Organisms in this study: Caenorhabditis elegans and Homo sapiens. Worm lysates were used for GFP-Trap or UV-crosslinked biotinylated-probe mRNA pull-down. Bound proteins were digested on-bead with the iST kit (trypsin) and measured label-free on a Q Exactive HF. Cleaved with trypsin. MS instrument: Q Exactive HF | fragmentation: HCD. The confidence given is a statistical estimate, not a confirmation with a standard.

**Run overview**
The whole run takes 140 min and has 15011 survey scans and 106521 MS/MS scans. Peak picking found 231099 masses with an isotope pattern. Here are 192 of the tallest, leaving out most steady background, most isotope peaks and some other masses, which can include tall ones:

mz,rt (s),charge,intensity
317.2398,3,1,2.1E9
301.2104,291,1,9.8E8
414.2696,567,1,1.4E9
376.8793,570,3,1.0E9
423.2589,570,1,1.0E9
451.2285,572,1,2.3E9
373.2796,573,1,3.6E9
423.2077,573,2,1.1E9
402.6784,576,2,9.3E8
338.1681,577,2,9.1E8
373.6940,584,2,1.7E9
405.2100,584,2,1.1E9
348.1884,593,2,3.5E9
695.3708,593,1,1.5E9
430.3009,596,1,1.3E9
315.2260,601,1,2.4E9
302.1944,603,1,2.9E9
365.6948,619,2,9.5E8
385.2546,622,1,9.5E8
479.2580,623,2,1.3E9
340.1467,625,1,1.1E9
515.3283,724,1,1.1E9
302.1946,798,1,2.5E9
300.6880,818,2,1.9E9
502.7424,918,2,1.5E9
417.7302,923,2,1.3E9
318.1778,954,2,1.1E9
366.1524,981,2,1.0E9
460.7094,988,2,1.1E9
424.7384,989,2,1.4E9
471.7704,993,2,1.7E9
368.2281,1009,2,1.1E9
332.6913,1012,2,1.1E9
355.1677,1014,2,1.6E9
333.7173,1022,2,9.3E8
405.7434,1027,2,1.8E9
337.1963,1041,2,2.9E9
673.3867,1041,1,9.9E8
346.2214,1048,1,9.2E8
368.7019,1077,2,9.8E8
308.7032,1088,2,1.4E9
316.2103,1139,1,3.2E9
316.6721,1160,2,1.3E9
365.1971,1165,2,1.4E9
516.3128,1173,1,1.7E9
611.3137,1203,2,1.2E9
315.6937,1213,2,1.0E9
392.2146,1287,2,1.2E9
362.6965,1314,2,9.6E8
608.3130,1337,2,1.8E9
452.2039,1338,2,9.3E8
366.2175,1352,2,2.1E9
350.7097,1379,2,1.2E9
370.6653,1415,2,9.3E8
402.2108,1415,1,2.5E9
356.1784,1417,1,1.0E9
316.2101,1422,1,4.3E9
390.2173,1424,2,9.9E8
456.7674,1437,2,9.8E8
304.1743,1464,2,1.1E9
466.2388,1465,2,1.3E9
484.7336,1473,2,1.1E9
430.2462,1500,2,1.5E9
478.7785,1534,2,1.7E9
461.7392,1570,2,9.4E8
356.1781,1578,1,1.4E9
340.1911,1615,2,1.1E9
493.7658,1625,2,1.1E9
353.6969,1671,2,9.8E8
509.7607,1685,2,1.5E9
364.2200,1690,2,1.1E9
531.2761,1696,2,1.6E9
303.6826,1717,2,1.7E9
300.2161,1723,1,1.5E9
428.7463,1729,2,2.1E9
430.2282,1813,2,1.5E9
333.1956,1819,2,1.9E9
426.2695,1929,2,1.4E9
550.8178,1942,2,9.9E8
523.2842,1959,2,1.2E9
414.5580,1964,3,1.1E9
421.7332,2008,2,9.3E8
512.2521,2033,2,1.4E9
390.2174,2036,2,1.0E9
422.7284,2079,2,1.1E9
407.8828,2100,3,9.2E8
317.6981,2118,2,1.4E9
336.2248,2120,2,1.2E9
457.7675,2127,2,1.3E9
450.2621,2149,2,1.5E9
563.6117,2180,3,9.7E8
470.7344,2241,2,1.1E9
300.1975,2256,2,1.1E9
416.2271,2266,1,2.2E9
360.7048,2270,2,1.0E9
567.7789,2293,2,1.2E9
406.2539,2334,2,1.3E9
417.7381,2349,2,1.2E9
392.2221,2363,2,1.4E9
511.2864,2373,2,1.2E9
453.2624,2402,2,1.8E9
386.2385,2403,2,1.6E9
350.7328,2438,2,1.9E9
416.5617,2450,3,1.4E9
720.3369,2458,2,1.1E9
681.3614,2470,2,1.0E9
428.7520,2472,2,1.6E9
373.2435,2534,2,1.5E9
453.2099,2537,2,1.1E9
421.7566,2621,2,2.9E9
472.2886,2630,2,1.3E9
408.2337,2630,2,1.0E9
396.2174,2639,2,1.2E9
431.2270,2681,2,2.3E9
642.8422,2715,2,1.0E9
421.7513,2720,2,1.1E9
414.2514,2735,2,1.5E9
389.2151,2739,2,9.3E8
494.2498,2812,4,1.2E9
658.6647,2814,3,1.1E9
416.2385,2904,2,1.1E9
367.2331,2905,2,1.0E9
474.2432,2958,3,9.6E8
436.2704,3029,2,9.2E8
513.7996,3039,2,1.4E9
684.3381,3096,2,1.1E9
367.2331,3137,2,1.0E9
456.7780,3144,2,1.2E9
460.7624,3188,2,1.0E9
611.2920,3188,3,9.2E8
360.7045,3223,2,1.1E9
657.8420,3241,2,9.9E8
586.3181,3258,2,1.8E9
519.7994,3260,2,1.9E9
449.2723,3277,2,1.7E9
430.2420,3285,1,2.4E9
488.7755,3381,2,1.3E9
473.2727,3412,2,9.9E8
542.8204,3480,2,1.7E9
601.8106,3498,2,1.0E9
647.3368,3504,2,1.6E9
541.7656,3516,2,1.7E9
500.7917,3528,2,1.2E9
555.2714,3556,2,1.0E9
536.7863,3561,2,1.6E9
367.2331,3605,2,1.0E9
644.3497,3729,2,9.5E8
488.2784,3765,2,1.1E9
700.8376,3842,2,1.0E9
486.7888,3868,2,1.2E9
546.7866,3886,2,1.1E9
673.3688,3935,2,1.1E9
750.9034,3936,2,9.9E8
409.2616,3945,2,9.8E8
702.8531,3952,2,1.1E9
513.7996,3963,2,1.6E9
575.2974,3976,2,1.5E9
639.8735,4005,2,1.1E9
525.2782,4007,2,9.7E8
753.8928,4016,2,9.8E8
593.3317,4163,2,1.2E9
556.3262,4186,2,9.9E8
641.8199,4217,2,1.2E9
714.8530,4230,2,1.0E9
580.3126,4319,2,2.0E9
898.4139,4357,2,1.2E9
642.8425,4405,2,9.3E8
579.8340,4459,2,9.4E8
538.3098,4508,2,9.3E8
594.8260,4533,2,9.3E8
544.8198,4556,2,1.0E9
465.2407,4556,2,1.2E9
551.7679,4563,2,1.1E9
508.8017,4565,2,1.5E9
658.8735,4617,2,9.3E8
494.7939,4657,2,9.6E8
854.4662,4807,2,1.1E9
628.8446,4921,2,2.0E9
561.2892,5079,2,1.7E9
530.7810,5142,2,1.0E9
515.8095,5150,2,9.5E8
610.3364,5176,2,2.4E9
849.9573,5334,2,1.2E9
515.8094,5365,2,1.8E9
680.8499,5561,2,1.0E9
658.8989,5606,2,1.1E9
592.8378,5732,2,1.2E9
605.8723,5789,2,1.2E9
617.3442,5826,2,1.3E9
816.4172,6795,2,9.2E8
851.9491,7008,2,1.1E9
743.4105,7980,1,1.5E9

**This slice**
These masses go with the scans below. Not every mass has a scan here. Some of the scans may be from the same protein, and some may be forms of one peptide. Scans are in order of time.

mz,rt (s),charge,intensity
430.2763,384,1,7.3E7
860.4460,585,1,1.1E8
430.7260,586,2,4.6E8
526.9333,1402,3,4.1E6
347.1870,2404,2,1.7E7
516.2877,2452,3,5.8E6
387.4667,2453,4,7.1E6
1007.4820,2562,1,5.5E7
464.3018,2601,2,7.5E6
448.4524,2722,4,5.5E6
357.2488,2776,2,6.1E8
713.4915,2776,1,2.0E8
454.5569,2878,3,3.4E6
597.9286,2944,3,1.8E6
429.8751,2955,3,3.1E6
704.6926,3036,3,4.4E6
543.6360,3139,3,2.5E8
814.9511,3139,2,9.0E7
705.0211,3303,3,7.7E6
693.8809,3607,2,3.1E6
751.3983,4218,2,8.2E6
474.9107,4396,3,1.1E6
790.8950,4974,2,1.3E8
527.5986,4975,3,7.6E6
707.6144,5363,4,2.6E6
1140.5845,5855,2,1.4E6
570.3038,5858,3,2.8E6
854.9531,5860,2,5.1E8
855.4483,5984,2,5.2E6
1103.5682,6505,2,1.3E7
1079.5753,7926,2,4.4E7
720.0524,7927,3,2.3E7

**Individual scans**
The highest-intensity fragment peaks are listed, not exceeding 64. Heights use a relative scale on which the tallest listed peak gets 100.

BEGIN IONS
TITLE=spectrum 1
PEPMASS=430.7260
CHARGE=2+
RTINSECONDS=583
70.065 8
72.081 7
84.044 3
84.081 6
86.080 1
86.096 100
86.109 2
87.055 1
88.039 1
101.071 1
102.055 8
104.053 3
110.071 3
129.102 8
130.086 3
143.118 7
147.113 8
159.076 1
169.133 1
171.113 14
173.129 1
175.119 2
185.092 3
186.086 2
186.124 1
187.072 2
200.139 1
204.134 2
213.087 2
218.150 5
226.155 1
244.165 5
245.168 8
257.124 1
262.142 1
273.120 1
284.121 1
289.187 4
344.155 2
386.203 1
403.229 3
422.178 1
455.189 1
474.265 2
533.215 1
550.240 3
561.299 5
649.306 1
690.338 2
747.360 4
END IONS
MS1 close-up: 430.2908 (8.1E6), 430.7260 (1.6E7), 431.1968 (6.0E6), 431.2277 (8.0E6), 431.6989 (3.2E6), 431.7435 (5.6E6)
Fragment annotation: 84.044: Imm-E-H2O | 84.081: Imm-K-NH3 | 86.096: Imm-L/I | 87.055: Imm-N | 102.055: Imm-E | 129.102: y1-H2O | 130.086: y1-NH3 | 143.118: a2 | 147.113: y1 | 159.076: internal-SA | 171.113: b2 | 186.086: internal-AN | 187.072: internal-GE | 200.139: y2-H2O | 218.150: y2 | 257.124: internal-ANA | 273.120: internal-SAN | 289.187: y3 | 344.155: internal-SANA | 386.203: y4-NH3 | 403.229: y4 | 474.265: y5 | 561.299: y6 | 690.338: y7 | 747.360: y8
Leading candidate: LGESANAAK (very high, 99%)
Source protein: Sideroflexin-1 (SFXN1, Q9H9B4, Homo sapiens)

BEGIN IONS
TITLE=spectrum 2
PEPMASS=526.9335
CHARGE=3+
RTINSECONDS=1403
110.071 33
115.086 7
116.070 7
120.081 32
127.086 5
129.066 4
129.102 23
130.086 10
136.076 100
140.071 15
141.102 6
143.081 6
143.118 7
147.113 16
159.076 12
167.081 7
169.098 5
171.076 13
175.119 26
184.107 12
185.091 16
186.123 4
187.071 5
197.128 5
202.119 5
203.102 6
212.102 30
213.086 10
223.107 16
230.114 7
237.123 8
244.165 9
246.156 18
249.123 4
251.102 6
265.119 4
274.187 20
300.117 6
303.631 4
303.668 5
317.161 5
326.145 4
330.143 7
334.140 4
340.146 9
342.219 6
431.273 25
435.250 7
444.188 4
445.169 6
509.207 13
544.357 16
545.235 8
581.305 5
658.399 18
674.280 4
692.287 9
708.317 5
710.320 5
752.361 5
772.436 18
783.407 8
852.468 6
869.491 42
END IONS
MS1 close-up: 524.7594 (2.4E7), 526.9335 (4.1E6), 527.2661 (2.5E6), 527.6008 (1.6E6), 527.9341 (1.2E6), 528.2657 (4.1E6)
Fragment annotation: 136.076: Imm-Y | 175.119: y1 | 202.119: a2 | 212.102: b2-H2O | 213.086: b2-NH3 | 223.107: internal-YS-CO | 230.114: b2 | 237.123: internal-TY-CO | 246.156: y2 | 251.102: internal-YS | 265.119: internal-TY | 326.145: internal-PNN | 431.273: y3 | 435.250: y7++ | 544.357: y4 | 658.399: y5 | 692.287: b6-H2O | 772.436: y6 | 852.468: y7-NH3 | 869.491: y7
Leading candidate: QTYSTEPNNLK[Carbamidomethyl]AR (high, 90%)
Source protein: Large ribosomal subunit protein eL28 (RPL28, P46779, Homo sapiens)

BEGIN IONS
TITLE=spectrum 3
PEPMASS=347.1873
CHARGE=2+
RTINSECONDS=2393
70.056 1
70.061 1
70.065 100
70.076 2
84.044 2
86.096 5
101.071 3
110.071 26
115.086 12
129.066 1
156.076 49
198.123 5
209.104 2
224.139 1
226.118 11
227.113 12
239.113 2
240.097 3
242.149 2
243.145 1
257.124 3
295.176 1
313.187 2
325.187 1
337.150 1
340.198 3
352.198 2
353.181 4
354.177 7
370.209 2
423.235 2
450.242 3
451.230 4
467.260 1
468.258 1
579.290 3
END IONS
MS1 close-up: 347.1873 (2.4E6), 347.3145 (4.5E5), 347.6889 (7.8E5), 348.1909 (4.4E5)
Fragment annotation: none made
Leading candidate: none found

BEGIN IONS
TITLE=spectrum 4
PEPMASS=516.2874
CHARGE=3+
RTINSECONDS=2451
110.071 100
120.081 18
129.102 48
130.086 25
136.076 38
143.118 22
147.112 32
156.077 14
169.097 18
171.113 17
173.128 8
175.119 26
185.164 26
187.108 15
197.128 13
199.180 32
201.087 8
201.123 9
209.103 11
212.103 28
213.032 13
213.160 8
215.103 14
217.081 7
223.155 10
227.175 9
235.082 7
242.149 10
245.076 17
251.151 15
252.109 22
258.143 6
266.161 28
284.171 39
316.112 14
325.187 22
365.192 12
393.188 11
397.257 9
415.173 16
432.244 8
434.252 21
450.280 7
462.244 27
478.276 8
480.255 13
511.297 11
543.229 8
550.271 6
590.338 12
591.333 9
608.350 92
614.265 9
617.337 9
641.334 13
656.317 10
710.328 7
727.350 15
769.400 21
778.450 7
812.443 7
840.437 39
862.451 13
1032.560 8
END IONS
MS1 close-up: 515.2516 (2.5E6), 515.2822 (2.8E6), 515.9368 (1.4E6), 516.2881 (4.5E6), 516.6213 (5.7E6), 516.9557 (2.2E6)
Fragment annotation: 110.071: Imm-H | 129.102: y1-H2O | 130.086: y1-NH3 | 136.076: Imm-Y | 143.118: internal-AV-CO | 147.112: y1 | 171.113: internal-AV | 197.128: internal-VP | 199.180: a2 | 212.103: internal-PN | 223.155: internal-LH-CO | 227.175: b2 | 251.151: internal-LH | 252.109: internal-NH | 266.161: y2-H2O | 284.171: y2 | 325.187: internal-PNL | 365.192: internal-LNH | 397.257: y3 | 415.173: internal-NHY | 450.280: a4 | 462.244: internal-PNLH | 478.276: b4 | 511.297: y4 | 543.229: internal-NHYQ | 608.350: y5 | 641.334: b5 | 769.400: b6 | 778.450: y7 | 812.443: a7 | 840.437: b7
Leading candidate: LLNHYQAVPNLHK (very high, 99%)
Source protein: Exostosin-like 2 (EXTL2, Q9UBQ6, Homo sapiens)

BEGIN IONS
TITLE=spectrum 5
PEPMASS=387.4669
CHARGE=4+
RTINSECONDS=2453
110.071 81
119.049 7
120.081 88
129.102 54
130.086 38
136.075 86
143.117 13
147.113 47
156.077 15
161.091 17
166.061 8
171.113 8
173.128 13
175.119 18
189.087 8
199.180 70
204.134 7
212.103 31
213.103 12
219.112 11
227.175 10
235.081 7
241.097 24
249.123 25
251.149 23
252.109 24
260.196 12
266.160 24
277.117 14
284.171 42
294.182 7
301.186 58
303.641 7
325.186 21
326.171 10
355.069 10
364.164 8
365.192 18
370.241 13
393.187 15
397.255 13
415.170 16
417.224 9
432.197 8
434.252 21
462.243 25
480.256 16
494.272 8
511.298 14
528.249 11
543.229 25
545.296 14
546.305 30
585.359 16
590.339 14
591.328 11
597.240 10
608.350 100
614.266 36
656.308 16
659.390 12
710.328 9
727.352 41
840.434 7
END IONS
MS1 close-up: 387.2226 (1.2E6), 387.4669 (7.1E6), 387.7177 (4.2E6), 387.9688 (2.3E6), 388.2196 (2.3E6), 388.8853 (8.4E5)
Same neutral mass as scan 4, at another charge and at about the same time. Shared peaks include that scan's b2, b7, y1, y2, y3, y4 and y5.
Fragment annotation: 110.071: Imm-H | 129.102: y1-H2O | 130.086: y1-NH3 | 136.075: Imm-Y | 147.113: y1 | 199.180: a2 | 227.175: b2 | 266.160: y2-H2O | 284.171: y2 | 325.186: internal-PNL | 365.192: internal-LNH | 397.255: y3 | 415.170: internal-NHY | 462.243: internal-PNLH | 494.272: y4-NH3 | 511.298: y4 | 543.229: internal-NHYQ | 591.328: y5-NH3 | 608.350: y5 | 840.434: b7
Leading candidate: LLNHYQAVPNLHK (very high, 99%)
Source protein: Exostosin-like 2 (EXTL2, Q9UBQ6, Homo sapiens)

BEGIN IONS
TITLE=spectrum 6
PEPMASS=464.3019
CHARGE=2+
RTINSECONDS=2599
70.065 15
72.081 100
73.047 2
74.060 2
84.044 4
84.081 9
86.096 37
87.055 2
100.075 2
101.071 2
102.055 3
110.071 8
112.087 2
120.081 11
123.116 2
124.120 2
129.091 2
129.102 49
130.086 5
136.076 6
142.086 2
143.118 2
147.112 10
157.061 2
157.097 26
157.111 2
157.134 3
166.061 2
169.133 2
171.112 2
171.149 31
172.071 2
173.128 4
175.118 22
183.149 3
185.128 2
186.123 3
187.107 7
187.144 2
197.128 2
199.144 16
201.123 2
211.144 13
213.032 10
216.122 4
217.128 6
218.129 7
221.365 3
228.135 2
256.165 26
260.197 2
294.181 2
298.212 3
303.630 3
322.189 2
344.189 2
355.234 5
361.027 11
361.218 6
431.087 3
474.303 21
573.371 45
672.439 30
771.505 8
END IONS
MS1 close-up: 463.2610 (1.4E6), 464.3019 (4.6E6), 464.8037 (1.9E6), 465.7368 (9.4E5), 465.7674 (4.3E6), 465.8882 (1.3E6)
Fragment annotation: 72.081: Imm-V | 86.096: Imm-L/I | 112.087: Imm-R-NH3 | 129.102: a2 | 157.097: b2 | 171.149: internal-VV-CO | 175.118: y1 | 199.144: internal-VV | 256.165: b3 | 298.212: internal-VVV | 344.189: y2-NH3 | 355.234: b4 | 361.218: y2 | 474.303: y3 | 573.371: y4 | 672.439: y5 | 771.505: y6
Leading candidate: GVVVVIK[Carboxymethyl]R (moderate, 75%)
Source protein: Large ribosomal subunit protein eL28 (RPL28, P46779, Homo sapiens), if the peptide is right

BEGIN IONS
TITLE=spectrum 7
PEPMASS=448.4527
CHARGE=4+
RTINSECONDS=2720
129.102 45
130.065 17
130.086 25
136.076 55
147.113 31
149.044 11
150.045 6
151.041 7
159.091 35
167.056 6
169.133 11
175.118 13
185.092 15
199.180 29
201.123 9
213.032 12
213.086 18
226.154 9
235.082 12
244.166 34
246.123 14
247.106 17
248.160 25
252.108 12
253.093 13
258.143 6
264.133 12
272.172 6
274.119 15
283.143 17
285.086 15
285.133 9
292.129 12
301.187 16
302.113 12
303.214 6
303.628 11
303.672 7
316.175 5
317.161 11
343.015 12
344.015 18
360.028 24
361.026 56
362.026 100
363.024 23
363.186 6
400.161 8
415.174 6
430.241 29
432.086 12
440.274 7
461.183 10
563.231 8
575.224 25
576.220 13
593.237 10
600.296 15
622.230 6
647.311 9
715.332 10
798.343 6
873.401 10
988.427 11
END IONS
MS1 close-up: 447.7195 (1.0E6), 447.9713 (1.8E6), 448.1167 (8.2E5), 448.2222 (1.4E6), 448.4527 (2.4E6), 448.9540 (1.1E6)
Fragment annotation: 129.102: y1-H2O | 130.086: y1-NH3 | 136.076: Imm-Y | 147.113: y1 | 159.091: Imm-W | 264.133: a2 | 274.119: b2-H2O | 292.129: b2 | 303.214: y2 | 440.274: y3 | 461.183: b3-NH3 | 575.224: b4-H2O | 593.237: b4 | 715.332: y5 | 873.401: y7 | 988.427: y8
Leading candidate: QYWDIPDGTDC[Carbamidomethyl]HRK (very high, 99%)
Source protein: NADH dehydrogenase [ubiquinone] 1 alpha subcomplex subunit 11 (NDUFA11, Q86Y39, Homo sapiens)

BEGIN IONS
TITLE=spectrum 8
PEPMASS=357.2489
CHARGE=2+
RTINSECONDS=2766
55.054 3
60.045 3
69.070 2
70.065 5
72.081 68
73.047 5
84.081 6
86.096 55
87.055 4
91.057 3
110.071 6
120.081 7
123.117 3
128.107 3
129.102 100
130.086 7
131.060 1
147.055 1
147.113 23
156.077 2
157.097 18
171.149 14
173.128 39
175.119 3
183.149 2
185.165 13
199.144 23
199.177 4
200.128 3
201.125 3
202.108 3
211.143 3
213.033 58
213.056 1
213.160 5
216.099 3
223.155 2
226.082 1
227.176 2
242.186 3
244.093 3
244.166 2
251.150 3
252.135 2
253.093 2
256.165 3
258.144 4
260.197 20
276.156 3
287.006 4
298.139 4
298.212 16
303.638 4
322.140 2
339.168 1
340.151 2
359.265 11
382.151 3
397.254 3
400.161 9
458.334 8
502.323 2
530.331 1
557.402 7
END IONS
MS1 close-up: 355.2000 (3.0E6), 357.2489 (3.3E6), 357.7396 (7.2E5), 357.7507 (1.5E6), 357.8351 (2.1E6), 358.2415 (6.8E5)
Fragment annotation: 72.081: Imm-V | 84.081: Imm-K-NH3 | 86.096: Imm-L/I | 129.102: a2 | 130.086: y1-NH3 | 147.113: y1 | 157.097: b2 | 171.149: internal-VV-CO | 185.165: internal-VI-CO | 199.144: internal-VV | 213.160: internal-VI | 242.186: y2-H2O | 256.165: b3 | 260.197: y2 | 298.212: internal-VVV | 359.265: y3 | 458.334: y4 | 557.402: y5
Leading candidate: GVVVVIK (very high, 98%)
Source protein: Large ribosomal subunit protein eL28 (RPL28, P46779, Homo sapiens)

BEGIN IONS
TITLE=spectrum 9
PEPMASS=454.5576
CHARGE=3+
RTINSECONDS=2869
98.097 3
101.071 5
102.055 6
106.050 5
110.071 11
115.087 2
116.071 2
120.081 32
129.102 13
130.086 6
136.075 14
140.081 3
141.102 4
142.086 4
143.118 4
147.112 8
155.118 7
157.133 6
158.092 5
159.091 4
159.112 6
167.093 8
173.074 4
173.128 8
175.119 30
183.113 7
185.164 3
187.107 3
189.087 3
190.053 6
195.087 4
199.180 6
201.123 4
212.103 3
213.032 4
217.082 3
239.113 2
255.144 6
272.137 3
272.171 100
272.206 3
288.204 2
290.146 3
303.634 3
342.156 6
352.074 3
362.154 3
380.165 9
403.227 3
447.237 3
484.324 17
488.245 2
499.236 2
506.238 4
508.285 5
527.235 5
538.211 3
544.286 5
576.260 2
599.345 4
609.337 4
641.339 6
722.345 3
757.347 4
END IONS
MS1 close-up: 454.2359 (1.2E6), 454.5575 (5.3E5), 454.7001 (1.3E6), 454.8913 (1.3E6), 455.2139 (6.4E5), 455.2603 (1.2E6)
Fragment annotation: 101.071: a1 | 110.071: Imm-H | 120.081: Imm-F | 158.092: y1-NH3 | 173.128: internal-TV-CO | 175.119: y1 | 183.113: internal-TV-H2O | 189.087: internal-TD-CO | 201.123: internal-TV | 217.082: internal-TD | 255.144: y2-NH3 | 272.171: y2 | 362.154: b3-H2O | 380.165: b3 | 488.245: y4 | 527.235: b4 | 757.347: b6-H2O
Leading candidate: [Carbamidomethyl]-ANHFFTVTDPR (very low, 35%); alternatively ANH[Carbamidomethyl]FFTVTDPR (very low, 35%)
Same sequence; the site is what is uncertain.
Source protein: Sideroflexin-1 (SFXN1, Q9H9B4, Homo sapiens), if the peptide is right

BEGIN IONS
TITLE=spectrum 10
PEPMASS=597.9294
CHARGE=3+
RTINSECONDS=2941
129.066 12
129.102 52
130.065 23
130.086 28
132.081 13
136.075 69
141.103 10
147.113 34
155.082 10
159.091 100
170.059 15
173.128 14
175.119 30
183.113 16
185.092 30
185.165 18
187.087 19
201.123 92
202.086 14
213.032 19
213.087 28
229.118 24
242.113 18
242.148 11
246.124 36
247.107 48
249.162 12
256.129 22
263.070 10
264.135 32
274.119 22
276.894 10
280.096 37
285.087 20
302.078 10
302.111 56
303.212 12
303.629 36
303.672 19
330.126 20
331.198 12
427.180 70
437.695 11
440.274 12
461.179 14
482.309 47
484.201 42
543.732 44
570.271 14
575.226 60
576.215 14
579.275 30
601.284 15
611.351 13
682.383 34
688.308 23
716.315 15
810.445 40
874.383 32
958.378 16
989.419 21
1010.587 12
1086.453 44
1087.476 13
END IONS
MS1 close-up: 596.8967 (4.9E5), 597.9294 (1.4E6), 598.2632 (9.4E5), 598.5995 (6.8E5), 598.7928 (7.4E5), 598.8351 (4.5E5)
Fragment annotation: 129.102: y1-H2O | 130.086: y1-NH3 | 136.075: Imm-Y | 147.113: y1 | 159.091: Imm-W | 264.135: a2 | 274.119: b2-H2O | 437.695: y7++ | 461.179: b3-NH3 | 543.732: y9++ | 575.226: b4-H2O | 576.215: b4-NH3 | 601.284: y4 | 688.308: b5-H2O | 716.315: y5 | 874.383: y7 | 958.378: b8-NH3 | 989.419: y8 | 1086.453: y9
Leading candidate: QYWDIPDGTDC[Carbamidomethyl]HR[Deamidated]K (low, 40%)
Source protein: NADH dehydrogenase [ubiquinone] 1 alpha subcomplex subunit 11 (NDUFA11, Q86Y39, Homo sapiens), if the peptide is right

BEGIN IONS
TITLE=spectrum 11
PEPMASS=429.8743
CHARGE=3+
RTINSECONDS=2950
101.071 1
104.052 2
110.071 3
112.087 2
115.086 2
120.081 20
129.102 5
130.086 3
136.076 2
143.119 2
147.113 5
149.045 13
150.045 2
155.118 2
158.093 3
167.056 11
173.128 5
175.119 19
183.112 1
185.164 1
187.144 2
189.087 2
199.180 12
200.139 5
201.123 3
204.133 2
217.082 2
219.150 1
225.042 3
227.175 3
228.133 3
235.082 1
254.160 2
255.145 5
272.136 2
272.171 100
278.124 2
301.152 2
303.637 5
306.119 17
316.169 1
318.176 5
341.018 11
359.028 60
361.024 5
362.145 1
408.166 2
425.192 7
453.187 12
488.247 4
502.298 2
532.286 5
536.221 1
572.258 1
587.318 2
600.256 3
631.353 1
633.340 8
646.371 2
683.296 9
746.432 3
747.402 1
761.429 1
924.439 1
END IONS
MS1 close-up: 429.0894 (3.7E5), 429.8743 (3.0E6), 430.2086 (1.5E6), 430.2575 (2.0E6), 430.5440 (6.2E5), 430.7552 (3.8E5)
Fragment annotation: 110.071: Imm-H | 112.087: Imm-R-NH3 | 120.081: Imm-F | 158.093: y1-NH3 | 173.128: internal-TV-CO | 175.119: y1 | 183.112: internal-TV-H2O | 189.087: internal-TD-CO | 201.123: internal-TV | 217.082: internal-TD | 235.082: internal-N[Ammonia-loss]H | 254.160: y2-H2O | 255.145: y2-NH3 | 272.171: y2 | 278.124: a3 | 306.119: b3 | 425.192: a4 | 453.187: b4 | 488.247: y4 | 572.258: a5 | 587.318: y5 | 600.256: b5 | 683.296: b6-H2O
Leading candidate: AN[Ammonia-loss]HFFTVTDPR (moderate, 70%)
Source protein: Sideroflexin-1 (SFXN1, Q9H9B4, Homo sapiens), if the peptide is right

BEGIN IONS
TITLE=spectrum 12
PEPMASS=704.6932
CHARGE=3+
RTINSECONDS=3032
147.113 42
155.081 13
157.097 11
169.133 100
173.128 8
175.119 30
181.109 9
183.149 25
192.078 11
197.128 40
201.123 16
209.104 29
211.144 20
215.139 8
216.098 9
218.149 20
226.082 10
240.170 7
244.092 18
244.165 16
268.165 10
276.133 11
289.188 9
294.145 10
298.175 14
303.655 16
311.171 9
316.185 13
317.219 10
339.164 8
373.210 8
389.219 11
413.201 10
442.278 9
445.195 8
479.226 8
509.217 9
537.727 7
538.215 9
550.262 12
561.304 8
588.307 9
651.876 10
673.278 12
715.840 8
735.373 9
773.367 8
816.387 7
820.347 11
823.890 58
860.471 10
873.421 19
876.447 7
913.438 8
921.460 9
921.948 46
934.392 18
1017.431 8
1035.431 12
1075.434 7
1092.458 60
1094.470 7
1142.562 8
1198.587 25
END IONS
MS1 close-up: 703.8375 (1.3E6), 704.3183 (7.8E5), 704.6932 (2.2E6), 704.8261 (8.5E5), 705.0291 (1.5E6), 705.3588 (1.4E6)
Compared with scan 1, this peptide measures about 1251.62 Da heavier. Shared peaks include scan 1's y1, y2, y3 and y6.
Fragment annotation: 147.113: y1 | 157.097: b2 | 201.123: y2-NH3 | 218.149: y2 | 268.165: internal-GIP | 289.188: y3 | 298.175: internal-PVT | 413.201: internal-PVTD | 445.195: internal-VTDE | 561.304: y6 | 773.367: y15++ | 823.890: y16++ | 873.421: y17++ | 913.438: y18-NH3++ | 921.948: y18++
Leading candidate: VGIPVTDENGNRLGESANAAK (very high, 99%)
Source protein: Sideroflexin-1 (SFXN1, Q9H9B4, Homo sapiens)

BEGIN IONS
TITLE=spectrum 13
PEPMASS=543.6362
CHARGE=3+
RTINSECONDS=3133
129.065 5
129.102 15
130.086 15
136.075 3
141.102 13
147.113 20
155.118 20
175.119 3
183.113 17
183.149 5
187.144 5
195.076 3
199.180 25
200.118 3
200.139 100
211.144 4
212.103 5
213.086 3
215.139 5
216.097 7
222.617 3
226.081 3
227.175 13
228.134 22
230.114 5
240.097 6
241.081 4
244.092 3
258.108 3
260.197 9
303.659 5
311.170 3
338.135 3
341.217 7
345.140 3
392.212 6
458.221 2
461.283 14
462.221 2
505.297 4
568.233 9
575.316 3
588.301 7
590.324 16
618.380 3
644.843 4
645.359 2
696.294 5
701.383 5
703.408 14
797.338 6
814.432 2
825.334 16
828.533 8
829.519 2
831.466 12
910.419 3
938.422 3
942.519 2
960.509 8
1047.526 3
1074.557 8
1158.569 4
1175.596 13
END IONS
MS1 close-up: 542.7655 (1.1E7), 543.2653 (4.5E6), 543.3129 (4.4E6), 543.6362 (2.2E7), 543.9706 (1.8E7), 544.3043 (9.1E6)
Fragment annotation: 129.102: y1-H2O | 130.086: y1-NH3 | 147.113: y1 | 187.144: internal-LT-CO | 199.180: internal-IL-CO | 200.139: a2 | 215.139: internal-LT | 216.097: internal-TN | 226.081: internal-NE-H2O | 227.175: internal-IL | 228.134: b2 | 230.114: internal-EQ-CO | 240.097: internal-EQ-H2O | 244.092: internal-NE | 258.108: internal-EQ | 341.217: b3 | 345.140: internal-TNE | 458.221: internal-LTNE | 461.283: y4 | 588.301: y10++ | 590.324: y5 | 644.843: y11++ | 701.383: y12++ | 703.408: y6 | 814.432: y7-NH3 | 831.466: y7 | 960.509: y8 | 1074.557: y9 | 1158.569: y10-NH3 | 1175.596: y10
Leading candidate: NILLTNEQLESARK (very high, 99%)
Source protein: Sideroflexin-1 (SFXN1, Q9H9B4, Homo sapiens)

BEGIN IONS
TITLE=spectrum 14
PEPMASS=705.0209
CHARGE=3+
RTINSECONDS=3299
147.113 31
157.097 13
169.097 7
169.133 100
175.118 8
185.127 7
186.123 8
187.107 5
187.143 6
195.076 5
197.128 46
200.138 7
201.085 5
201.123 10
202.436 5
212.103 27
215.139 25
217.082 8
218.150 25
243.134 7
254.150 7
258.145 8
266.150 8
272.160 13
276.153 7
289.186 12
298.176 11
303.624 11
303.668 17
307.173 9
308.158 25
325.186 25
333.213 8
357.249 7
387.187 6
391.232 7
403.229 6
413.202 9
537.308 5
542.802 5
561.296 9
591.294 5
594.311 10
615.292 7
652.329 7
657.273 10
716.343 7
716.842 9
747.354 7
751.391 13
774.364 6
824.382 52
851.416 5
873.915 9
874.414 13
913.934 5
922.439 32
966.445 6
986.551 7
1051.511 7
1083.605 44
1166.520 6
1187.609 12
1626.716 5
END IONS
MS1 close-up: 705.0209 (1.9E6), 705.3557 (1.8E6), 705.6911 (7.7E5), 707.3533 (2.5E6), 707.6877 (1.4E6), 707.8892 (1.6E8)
Relative to scan 12, this peptide measures about 0.98 Da heavier. Recurring here: scan 12's b2, y1, y2, y3 and y6. Moved by the same mass, divided by the ion's charge: that scan's y16++ to 824.382, y17++ to 873.915, y18++ to 922.439.
Fragment annotation: 147.113: y1 | 157.097: b2 | 200.138: y2-H2O | 201.123: y2-NH3 | 218.150: y2 | 272.160: y3-NH3 | 289.186: y3 | 298.176: internal-PVT | 387.187: internal-LGES | 403.229: y4 | 413.202: internal-PVTD | 561.296: y6 | 594.311: y12++ | 615.292: y18+++ | 657.273: internal-PVTDEN[Deamidated] | 716.343: y14++ | 716.842: y14++ 13C | 747.354: y8 | 824.382: y16++ | 873.915: y17++ | 874.414: y17++ 13C | 913.934: y18-NH3++ | 922.439: y18++ | 966.445: b10-NH3 | 1187.609: y12
Leading candidate: VGIPVTDEN[Deamidated]GNRLGESANAAK (high, 95%)
Source protein: Sideroflexin-1 (SFXN1, Q9H9B4, Homo sapiens)

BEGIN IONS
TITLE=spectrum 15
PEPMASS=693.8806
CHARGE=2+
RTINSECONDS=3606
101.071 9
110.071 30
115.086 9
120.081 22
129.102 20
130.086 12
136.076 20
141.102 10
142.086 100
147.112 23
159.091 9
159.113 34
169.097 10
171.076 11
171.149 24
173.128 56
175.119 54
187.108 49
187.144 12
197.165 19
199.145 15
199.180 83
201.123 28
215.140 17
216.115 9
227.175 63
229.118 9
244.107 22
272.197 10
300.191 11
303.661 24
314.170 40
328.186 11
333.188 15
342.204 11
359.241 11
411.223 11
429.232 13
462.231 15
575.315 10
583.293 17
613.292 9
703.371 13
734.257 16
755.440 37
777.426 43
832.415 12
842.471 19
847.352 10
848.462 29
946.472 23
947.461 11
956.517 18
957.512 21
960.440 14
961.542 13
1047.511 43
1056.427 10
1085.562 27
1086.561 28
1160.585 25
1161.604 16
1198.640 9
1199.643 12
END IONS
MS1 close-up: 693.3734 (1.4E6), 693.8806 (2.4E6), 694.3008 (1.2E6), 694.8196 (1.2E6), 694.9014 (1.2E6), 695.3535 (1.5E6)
Fragment annotation: 101.071: Imm-Q | 175.119: y1 | 199.180: a2 | 227.175: b2 | 333.188: y3 | 462.231: y4 | 575.315: y5 | 703.371: y6 | 832.415: y7 | 1047.511: y9 | 1160.585: y10
Leading candidate: ILLTNEQLESAR (very high, 99%)
Source protein: Sideroflexin-1 (SFXN1, Q9H9B4, Homo sapiens)

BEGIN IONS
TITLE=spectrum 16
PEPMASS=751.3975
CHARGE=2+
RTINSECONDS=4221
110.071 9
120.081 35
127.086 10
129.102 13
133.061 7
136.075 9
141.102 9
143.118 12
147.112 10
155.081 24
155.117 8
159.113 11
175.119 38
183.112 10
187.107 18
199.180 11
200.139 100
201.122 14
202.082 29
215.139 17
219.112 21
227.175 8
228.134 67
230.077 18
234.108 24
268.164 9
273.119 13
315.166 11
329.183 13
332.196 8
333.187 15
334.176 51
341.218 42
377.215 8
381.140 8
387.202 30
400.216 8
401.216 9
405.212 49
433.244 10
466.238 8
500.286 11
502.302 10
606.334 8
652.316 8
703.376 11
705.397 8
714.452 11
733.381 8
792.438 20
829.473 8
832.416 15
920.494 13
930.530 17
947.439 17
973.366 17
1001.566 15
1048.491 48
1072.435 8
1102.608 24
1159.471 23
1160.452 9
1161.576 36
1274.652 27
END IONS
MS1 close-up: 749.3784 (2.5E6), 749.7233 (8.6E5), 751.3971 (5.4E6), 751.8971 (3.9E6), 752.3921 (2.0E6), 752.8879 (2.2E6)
Against scan 15, the neutral mass is about 115.03 Da heavier. Recurring here: that scan's y1, y3, y6 and y7.
Fragment annotation: 175.119: y1 | 200.139: a2 | 228.134: b2 | 333.187: y3 | 341.218: b3 | 703.376: y6 | 832.416: y7 | 947.439: y8 | 1048.491: y9 | 1161.576: y10 | 1274.652: y11
Leading candidate: NILLTN[Deamidated]EQLESAR (very high, 99%)
Source protein: Sideroflexin-1 (SFXN1, Q9H9B4, Homo sapiens)

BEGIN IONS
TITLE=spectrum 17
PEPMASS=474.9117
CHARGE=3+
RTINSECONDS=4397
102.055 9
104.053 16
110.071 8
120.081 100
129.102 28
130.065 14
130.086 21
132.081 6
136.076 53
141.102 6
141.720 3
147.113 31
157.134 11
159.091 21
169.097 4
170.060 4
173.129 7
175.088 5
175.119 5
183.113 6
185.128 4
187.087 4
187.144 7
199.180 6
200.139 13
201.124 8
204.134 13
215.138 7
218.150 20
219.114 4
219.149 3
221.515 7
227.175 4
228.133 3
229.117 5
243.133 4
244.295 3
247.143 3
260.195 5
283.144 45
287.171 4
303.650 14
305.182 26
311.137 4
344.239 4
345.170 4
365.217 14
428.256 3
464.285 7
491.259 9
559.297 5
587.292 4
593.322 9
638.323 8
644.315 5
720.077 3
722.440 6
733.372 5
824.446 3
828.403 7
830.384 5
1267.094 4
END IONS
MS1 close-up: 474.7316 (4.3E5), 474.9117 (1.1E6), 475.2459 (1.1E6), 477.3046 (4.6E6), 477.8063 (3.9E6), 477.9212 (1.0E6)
Fragment annotation: 102.055: Imm-E | 104.053: Imm-M | 120.081: Imm-F | 129.102: y1-H2O | 130.086: y1-NH3 | 147.113: y1 | 159.091: Imm-W | 183.113: y3++ | 200.139: y2-H2O | 201.124: y2-NH3 | 218.150: y2 | 345.170: b3 | 365.217: y3 | 464.285: y4 | 559.297: a5 | 587.292: b5 | 593.322: y5 | 644.315: b6 | 830.384: b7
Leading candidate: MGRLEGWEVFAK (very high, 99%)
Source protein: NADH dehydrogenase [ubiquinone] 1 alpha subcomplex subunit 11 (NDUFA11, Q86Y39, Homo sapiens)

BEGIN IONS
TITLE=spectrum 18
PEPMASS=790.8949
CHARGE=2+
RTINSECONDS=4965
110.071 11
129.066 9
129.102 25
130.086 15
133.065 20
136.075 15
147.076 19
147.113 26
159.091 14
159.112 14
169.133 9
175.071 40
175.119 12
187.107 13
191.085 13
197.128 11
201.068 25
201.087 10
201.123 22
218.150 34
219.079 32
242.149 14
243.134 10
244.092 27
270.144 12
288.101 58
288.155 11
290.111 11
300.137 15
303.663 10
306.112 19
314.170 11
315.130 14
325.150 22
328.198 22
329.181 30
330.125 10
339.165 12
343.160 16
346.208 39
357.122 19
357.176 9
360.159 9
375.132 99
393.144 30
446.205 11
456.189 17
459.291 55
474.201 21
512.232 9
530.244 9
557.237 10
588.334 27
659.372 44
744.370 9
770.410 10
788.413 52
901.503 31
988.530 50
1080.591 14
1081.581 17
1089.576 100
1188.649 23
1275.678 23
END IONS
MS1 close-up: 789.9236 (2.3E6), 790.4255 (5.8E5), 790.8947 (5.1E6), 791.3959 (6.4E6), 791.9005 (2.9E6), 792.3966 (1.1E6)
Fragment annotation: 129.102: y1-H2O | 130.086: y1-NH3 | 147.076: a2 | 147.113: y1 | 159.112: internal-SV-CO | 175.071: b2 | 187.107: internal-SV | 191.085: internal-SM-CO | 201.068: internal-SM-H2O | 201.087: internal-EA | 201.123: y2-NH3 | 218.150: y2 | 219.079: internal-SM | 242.149: internal-LQ | 243.134: internal-LE | 270.144: internal-SVT-H2O | 288.101: b3-H2O | 288.155: internal-SVT | 306.112: b3 | 314.170: internal-LEA | 328.198: y3-H2O | 329.181: y3-NH3 | 346.208: y3 | 375.132: b4-H2O | 393.144: b4 | 459.291: y4 | 474.201: b5-H2O | 588.334: y5 | 659.372: y6 | 770.410: y7-H2O | 788.413: y7 | 901.503: y8 | 988.530: y9 | 1089.576: y10 | 1188.649: y11 | 1275.678: y12
Leading candidate: SSMSVTSLEAELQAK (very high, 99%)
Source protein: Sideroflexin-1 (SFXN1, Q9H9B4, Homo sapiens)

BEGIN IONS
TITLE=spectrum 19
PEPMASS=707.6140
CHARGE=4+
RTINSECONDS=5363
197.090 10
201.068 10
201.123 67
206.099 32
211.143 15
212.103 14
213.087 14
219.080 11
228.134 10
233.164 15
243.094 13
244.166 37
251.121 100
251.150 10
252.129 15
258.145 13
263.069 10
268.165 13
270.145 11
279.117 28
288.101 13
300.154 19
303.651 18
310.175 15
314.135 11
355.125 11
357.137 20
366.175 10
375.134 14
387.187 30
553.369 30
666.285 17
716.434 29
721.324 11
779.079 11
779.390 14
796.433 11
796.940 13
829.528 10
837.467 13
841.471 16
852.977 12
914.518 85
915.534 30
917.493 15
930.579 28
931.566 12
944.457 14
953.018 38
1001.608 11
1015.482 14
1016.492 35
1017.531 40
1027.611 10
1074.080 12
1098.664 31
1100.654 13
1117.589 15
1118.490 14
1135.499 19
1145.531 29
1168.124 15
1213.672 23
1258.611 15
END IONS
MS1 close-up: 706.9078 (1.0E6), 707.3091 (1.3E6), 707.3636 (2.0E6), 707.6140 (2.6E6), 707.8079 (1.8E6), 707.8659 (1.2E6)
Fragment annotation: 288.101: b3-H2O | 375.134: b4-H2O | 779.079: y20+++ | 796.433: y13++ | 796.940: y13++ 13C | 852.977: y14++ | 917.493: y15++ | 953.018: y16++ | 1017.531: y17++ | 1074.080: y18++ | 1117.589: y19++ | 1168.124: y20++
Leading candidate: SSMSVTSLEAELQAKIQESHPELRR isolated at M+1 (high, 90%)
Source protein: Sideroflexin-1 (SFXN1, Q9H9B4, Homo sapiens)

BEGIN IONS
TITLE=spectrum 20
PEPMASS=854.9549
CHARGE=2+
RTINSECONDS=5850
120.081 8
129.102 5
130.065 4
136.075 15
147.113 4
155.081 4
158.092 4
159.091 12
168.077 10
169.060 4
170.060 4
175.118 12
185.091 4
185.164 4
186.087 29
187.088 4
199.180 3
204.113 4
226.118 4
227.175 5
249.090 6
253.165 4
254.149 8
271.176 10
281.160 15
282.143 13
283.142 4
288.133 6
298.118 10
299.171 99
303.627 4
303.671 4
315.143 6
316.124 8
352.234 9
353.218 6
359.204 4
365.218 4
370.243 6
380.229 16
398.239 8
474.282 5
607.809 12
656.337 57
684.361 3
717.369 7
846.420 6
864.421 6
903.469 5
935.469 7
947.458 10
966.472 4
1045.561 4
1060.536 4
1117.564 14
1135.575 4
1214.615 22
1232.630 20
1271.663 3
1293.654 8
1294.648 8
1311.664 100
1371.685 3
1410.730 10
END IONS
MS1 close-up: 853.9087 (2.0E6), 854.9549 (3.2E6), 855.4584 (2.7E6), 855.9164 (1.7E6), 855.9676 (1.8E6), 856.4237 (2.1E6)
Fragment annotation: 155.081: internal-PG | 158.092: a2 | 159.091: Imm-W | 168.077: b2-H2O | 169.060: b2-NH3 | 175.118: y1 | 186.087: b2 | 187.088: b2 13C | 271.176: a3 | 281.160: b3-H2O | 282.143: b3-NH3 | 299.171: b3 | 365.218: internal-PPGL | 370.243: a4 | 380.229: b4-H2O | 398.239: b4 | 474.282: y3 | 607.809: y10++ | 656.337: y11++ | 717.369: y5 | 947.458: y7 | 1060.536: y8 | 1117.564: y9 | 1214.615: y10 | 1293.654: y11-H2O | 1294.648: y11-NH3 | 1311.664: y11 | 1410.730: y12
Leading candidate: QGIVPPGLTENELWR (very high, 99%)
Source protein: Sideroflexin-1 (SFXN1, Q9H9B4, Homo sapiens)

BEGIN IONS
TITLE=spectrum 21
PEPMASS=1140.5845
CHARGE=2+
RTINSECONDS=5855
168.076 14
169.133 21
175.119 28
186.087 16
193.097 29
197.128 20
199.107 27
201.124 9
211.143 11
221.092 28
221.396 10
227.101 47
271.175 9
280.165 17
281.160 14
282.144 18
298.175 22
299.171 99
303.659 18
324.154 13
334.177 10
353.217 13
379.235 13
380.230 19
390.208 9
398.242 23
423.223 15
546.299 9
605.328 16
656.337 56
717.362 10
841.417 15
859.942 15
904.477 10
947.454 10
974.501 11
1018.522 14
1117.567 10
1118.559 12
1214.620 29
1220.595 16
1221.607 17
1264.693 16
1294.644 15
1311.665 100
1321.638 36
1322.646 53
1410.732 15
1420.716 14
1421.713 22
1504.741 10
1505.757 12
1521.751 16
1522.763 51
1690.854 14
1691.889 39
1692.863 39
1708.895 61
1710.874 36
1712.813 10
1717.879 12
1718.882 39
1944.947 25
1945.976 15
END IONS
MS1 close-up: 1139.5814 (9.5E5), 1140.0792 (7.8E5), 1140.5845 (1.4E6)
Compared with scan 20, this peptide measures about 571.26 Da heavier. Recurring here: that scan's y1, y5, y7, y9, y10, y11, y11++ and y12.
Fragment annotation: 175.119: y1 | 299.171: internal-QGI | 398.242: internal-QGIV | 656.337: y11++ | 717.362: y5 | 947.454: y7 | 1117.567: y9 | 1214.620: y10 | 1294.644: y11-NH3 | 1311.665: y11 | 1410.732: y12 | 1708.895: y15
Leading candidate: HDYRQGIVPPGLTENELWR (very high, 99%)
Source protein: Sideroflexin-1 (SFXN1, Q9H9B4, Homo sapiens)

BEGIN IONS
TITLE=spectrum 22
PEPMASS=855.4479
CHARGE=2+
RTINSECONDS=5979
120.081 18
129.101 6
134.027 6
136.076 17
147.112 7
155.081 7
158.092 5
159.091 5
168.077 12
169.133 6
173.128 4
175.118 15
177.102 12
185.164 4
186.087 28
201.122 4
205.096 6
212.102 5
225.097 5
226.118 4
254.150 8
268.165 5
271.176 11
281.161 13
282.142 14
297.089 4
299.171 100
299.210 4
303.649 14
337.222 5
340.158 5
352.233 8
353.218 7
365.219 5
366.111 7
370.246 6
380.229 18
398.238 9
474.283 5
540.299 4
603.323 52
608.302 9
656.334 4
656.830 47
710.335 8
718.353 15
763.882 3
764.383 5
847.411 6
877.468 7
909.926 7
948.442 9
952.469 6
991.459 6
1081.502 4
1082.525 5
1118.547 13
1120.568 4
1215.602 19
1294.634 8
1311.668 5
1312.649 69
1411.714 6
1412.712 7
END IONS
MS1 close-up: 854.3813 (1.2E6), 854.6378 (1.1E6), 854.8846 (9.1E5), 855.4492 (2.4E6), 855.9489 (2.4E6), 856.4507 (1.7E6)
Against scan 20, this peptide measures about 0.99 Da heavier. Recurring here: that scan's b2, b3, b4, y1 and y3. Moved by the same mass, divided by the ion's charge: scan 20's y5 to 718.353, y7 to 948.442, y9 to 1118.547, y10 to 1215.602, y10++ to 608.302.
Fragment annotation: 155.081: internal-PG | 158.092: a2 | 159.091: Imm-W | 168.077: b2-H2O | 175.118: y1 | 186.087: b2 | 268.165: internal-PGL | 271.176: a3 | 281.161: b3-H2O | 282.142: b3-NH3 | 299.171: b3 | 365.219: internal-PPGL | 370.246: a4 | 380.229: b4-H2O | 398.238: b4 | 474.283: y3 | 603.323: y4 | 608.302: y10++ | 656.830: y11++ | 718.353: y5 | 948.442: y7 | 1118.547: y9 | 1215.602: y10 | 1294.634: y11-H2O | 1312.649: y11 | 1411.714: y12 | 1412.712: y12 13C
Leading candidate: QGIVPPGLTEN[Deamidated]ELWR (very high, 99%)
Source protein: Sideroflexin-1 (SFXN1, Q9H9B4, Homo sapiens)

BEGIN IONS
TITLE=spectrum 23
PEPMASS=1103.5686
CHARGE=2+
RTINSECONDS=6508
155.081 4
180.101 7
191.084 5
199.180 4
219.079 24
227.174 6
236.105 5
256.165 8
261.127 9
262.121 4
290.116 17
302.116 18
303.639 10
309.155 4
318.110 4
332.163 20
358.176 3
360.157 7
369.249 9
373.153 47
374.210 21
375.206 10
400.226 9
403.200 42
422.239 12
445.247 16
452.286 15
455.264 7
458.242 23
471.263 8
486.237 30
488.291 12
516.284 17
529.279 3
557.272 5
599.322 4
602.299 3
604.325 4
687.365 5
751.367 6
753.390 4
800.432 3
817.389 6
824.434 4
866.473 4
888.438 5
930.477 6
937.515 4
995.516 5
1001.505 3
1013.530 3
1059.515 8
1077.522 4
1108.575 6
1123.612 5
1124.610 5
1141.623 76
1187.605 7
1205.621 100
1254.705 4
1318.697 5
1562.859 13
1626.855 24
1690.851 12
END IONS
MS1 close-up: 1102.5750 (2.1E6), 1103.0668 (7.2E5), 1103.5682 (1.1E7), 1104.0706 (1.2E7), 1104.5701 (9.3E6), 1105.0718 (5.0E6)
Fragment annotation: 199.180: a2 | 227.174: b2 | 604.325: y5 | 687.365: y6-CH4SO | 751.367: y6 | 817.389: b8 | 888.438: b9 | 1001.505: b10 | 1108.575: y9 | 1141.623: y10-CH4SO | 1187.605: y10-H2O | 1205.621: y10 | 1254.705: y11-CH4SO | 1318.697: y11
Leading candidate: ILMAAPGM[Dioxidation]AIPPFIM[Oxidation]NTLEK (very low, 25%); alternatively ILM[Dioxidation]AAPGMAIPPFIM[Oxidation]NTLEK (very low, 15%)
Same sequence; the site is what is uncertain.
Source protein: Sideroflexin-1 (SFXN1, Q9H9B4, Homo sapiens), if the peptide is right

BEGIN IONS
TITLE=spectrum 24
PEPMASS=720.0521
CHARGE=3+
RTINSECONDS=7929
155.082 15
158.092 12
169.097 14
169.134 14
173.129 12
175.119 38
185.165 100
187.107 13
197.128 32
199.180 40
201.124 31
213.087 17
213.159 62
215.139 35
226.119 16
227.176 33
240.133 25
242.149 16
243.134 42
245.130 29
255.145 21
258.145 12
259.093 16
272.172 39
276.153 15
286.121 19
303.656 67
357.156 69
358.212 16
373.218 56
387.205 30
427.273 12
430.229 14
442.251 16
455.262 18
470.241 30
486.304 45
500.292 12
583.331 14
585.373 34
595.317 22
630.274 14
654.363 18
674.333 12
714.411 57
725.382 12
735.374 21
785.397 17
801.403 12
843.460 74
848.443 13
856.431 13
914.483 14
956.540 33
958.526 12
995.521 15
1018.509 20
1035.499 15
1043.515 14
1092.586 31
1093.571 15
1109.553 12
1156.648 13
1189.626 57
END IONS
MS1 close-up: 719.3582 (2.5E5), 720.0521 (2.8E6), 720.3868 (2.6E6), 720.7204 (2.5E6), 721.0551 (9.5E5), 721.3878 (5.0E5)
Fragment annotation: 199.180: a2 | 227.176: b2 | 258.145: y2-H2O | 276.153: y2 | 358.212: b3 | 500.292: b5 | 595.317: y10++ | 654.363: b7 | 735.374: y6 | 785.397: b8 | 848.443: y7 | 856.431: b9 | 995.521: y8 | 1092.586: y9 | 1189.626: y10
Leading candidate: ILMAAPGMAIPPFIMNTLEK (very high, 99%)
Source protein: Sideroflexin-1 (SFXN1, Q9H9B4, Homo sapiens)
Likely also present: VLETPQEIHTVSSEAVSLLEEVITPR, charge 4, m/z 719.89; its peaks: 175.119: y1 | 213.159: b2 | 272.172: y2 | 373.218: y3 | 486.304: y4 | 585.373: y5 | 714.411: y6 | 843.460: y7 | 956.540: y8 | 1156.648: y10

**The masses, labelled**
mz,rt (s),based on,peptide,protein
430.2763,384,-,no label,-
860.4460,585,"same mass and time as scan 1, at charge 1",LGESANAAK,SFXN1
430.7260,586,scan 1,LGESANAAK,SFXN1
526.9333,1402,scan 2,QTYSTEPNNLK[Carbamidomethyl]AR,RPL28
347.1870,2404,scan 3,no label,-
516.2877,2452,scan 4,LLNHYQAVPNLHK,EXTL2
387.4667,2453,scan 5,LLNHYQAVPNLHK,EXTL2
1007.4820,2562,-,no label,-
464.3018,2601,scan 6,GVVVVIK[Carboxymethyl]R (uncertain),"RPL28, if the peptide is right"
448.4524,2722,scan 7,QYWDIPDGTDC[Carbamidomethyl]HRK,NDUFA11
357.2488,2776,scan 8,GVVVVIK,RPL28
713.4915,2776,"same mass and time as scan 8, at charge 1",GVVVVIK,RPL28
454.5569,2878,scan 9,[Carbamidomethyl]-ANHFFTVTDPR (only a guess),"SFXN1, if the peptide is right"
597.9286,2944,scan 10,QYWDIPDGTDC[Carbamidomethyl]HR[Deamidated]K (only a guess),"NDUFA11, if the peptide is right"
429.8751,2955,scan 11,AN[Ammonia-loss]HFFTVTDPR (uncertain),"SFXN1, if the peptide is right"
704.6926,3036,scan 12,VGIPVTDENGNRLGESANAAK,SFXN1
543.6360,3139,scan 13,NILLTNEQLESARK,SFXN1
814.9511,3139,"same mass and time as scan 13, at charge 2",NILLTNEQLESARK,SFXN1
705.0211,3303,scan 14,VGIPVTDEN[Deamidated]GNRLGESANAAK,SFXN1
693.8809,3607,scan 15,ILLTNEQLESAR,SFXN1
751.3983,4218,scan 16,NILLTN[Deamidated]EQLESAR,SFXN1
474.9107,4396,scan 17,MGRLEGWEVFAK,NDUFA11
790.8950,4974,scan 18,SSMSVTSLEAELQAK,SFXN1
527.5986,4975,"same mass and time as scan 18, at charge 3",SSMSVTSLEAELQAK,SFXN1
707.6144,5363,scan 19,SSMSVTSLEAELQAKIQESHPELRR isolated at M+1,SFXN1
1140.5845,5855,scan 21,HDYRQGIVPPGLTENELWR,SFXN1
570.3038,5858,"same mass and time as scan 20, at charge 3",QGIVPPGLTENELWR,SFXN1
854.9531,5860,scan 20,QGIVPPGLTENELWR,SFXN1
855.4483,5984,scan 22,QGIVPPGLTEN[Deamidated]ELWR,SFXN1
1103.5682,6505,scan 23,ILMAAPGM[Dioxidation]AIPPFIM[Oxidation]NTLEK (only a guess),"SFXN1, if the peptide is right"
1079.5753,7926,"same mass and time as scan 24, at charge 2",ILMAAPGMAIPPFIMNTLEK,SFXN1
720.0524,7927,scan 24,ILMAAPGMAIPPFIMNTLEK,SFXN1

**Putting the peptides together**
- Scans 1, 12, 13, 14, 15, 16, 18, 19, 20, 21, 22 and 24: 10 peptides of Sideroflexin-1 (SFXN1, Q9H9B4, Homo sapiens). These scans cover residues 36-49, 52-70, 203-223, 234-253 and 291-315 of its 322 residues. Scans 9, 11 and 23 may belong here too.
- Scans 2 and 8: 2 peptides of Large ribosomal subunit protein eL28 (RPL28, P46779, Homo sapiens). These scans cover residues 23-35 and 59-65 of its 137 residues. Scan 6 may belong here too.
- Scans 7 and 17: 2 peptides of NADH dehydrogenase [ubiquinone] 1 alpha subcomplex subunit 11 (NDUFA11, Q86Y39, Homo sapiens). These scans cover residues 8-21 and 127-138 of its 141 residues. Scan 10 may belong here too.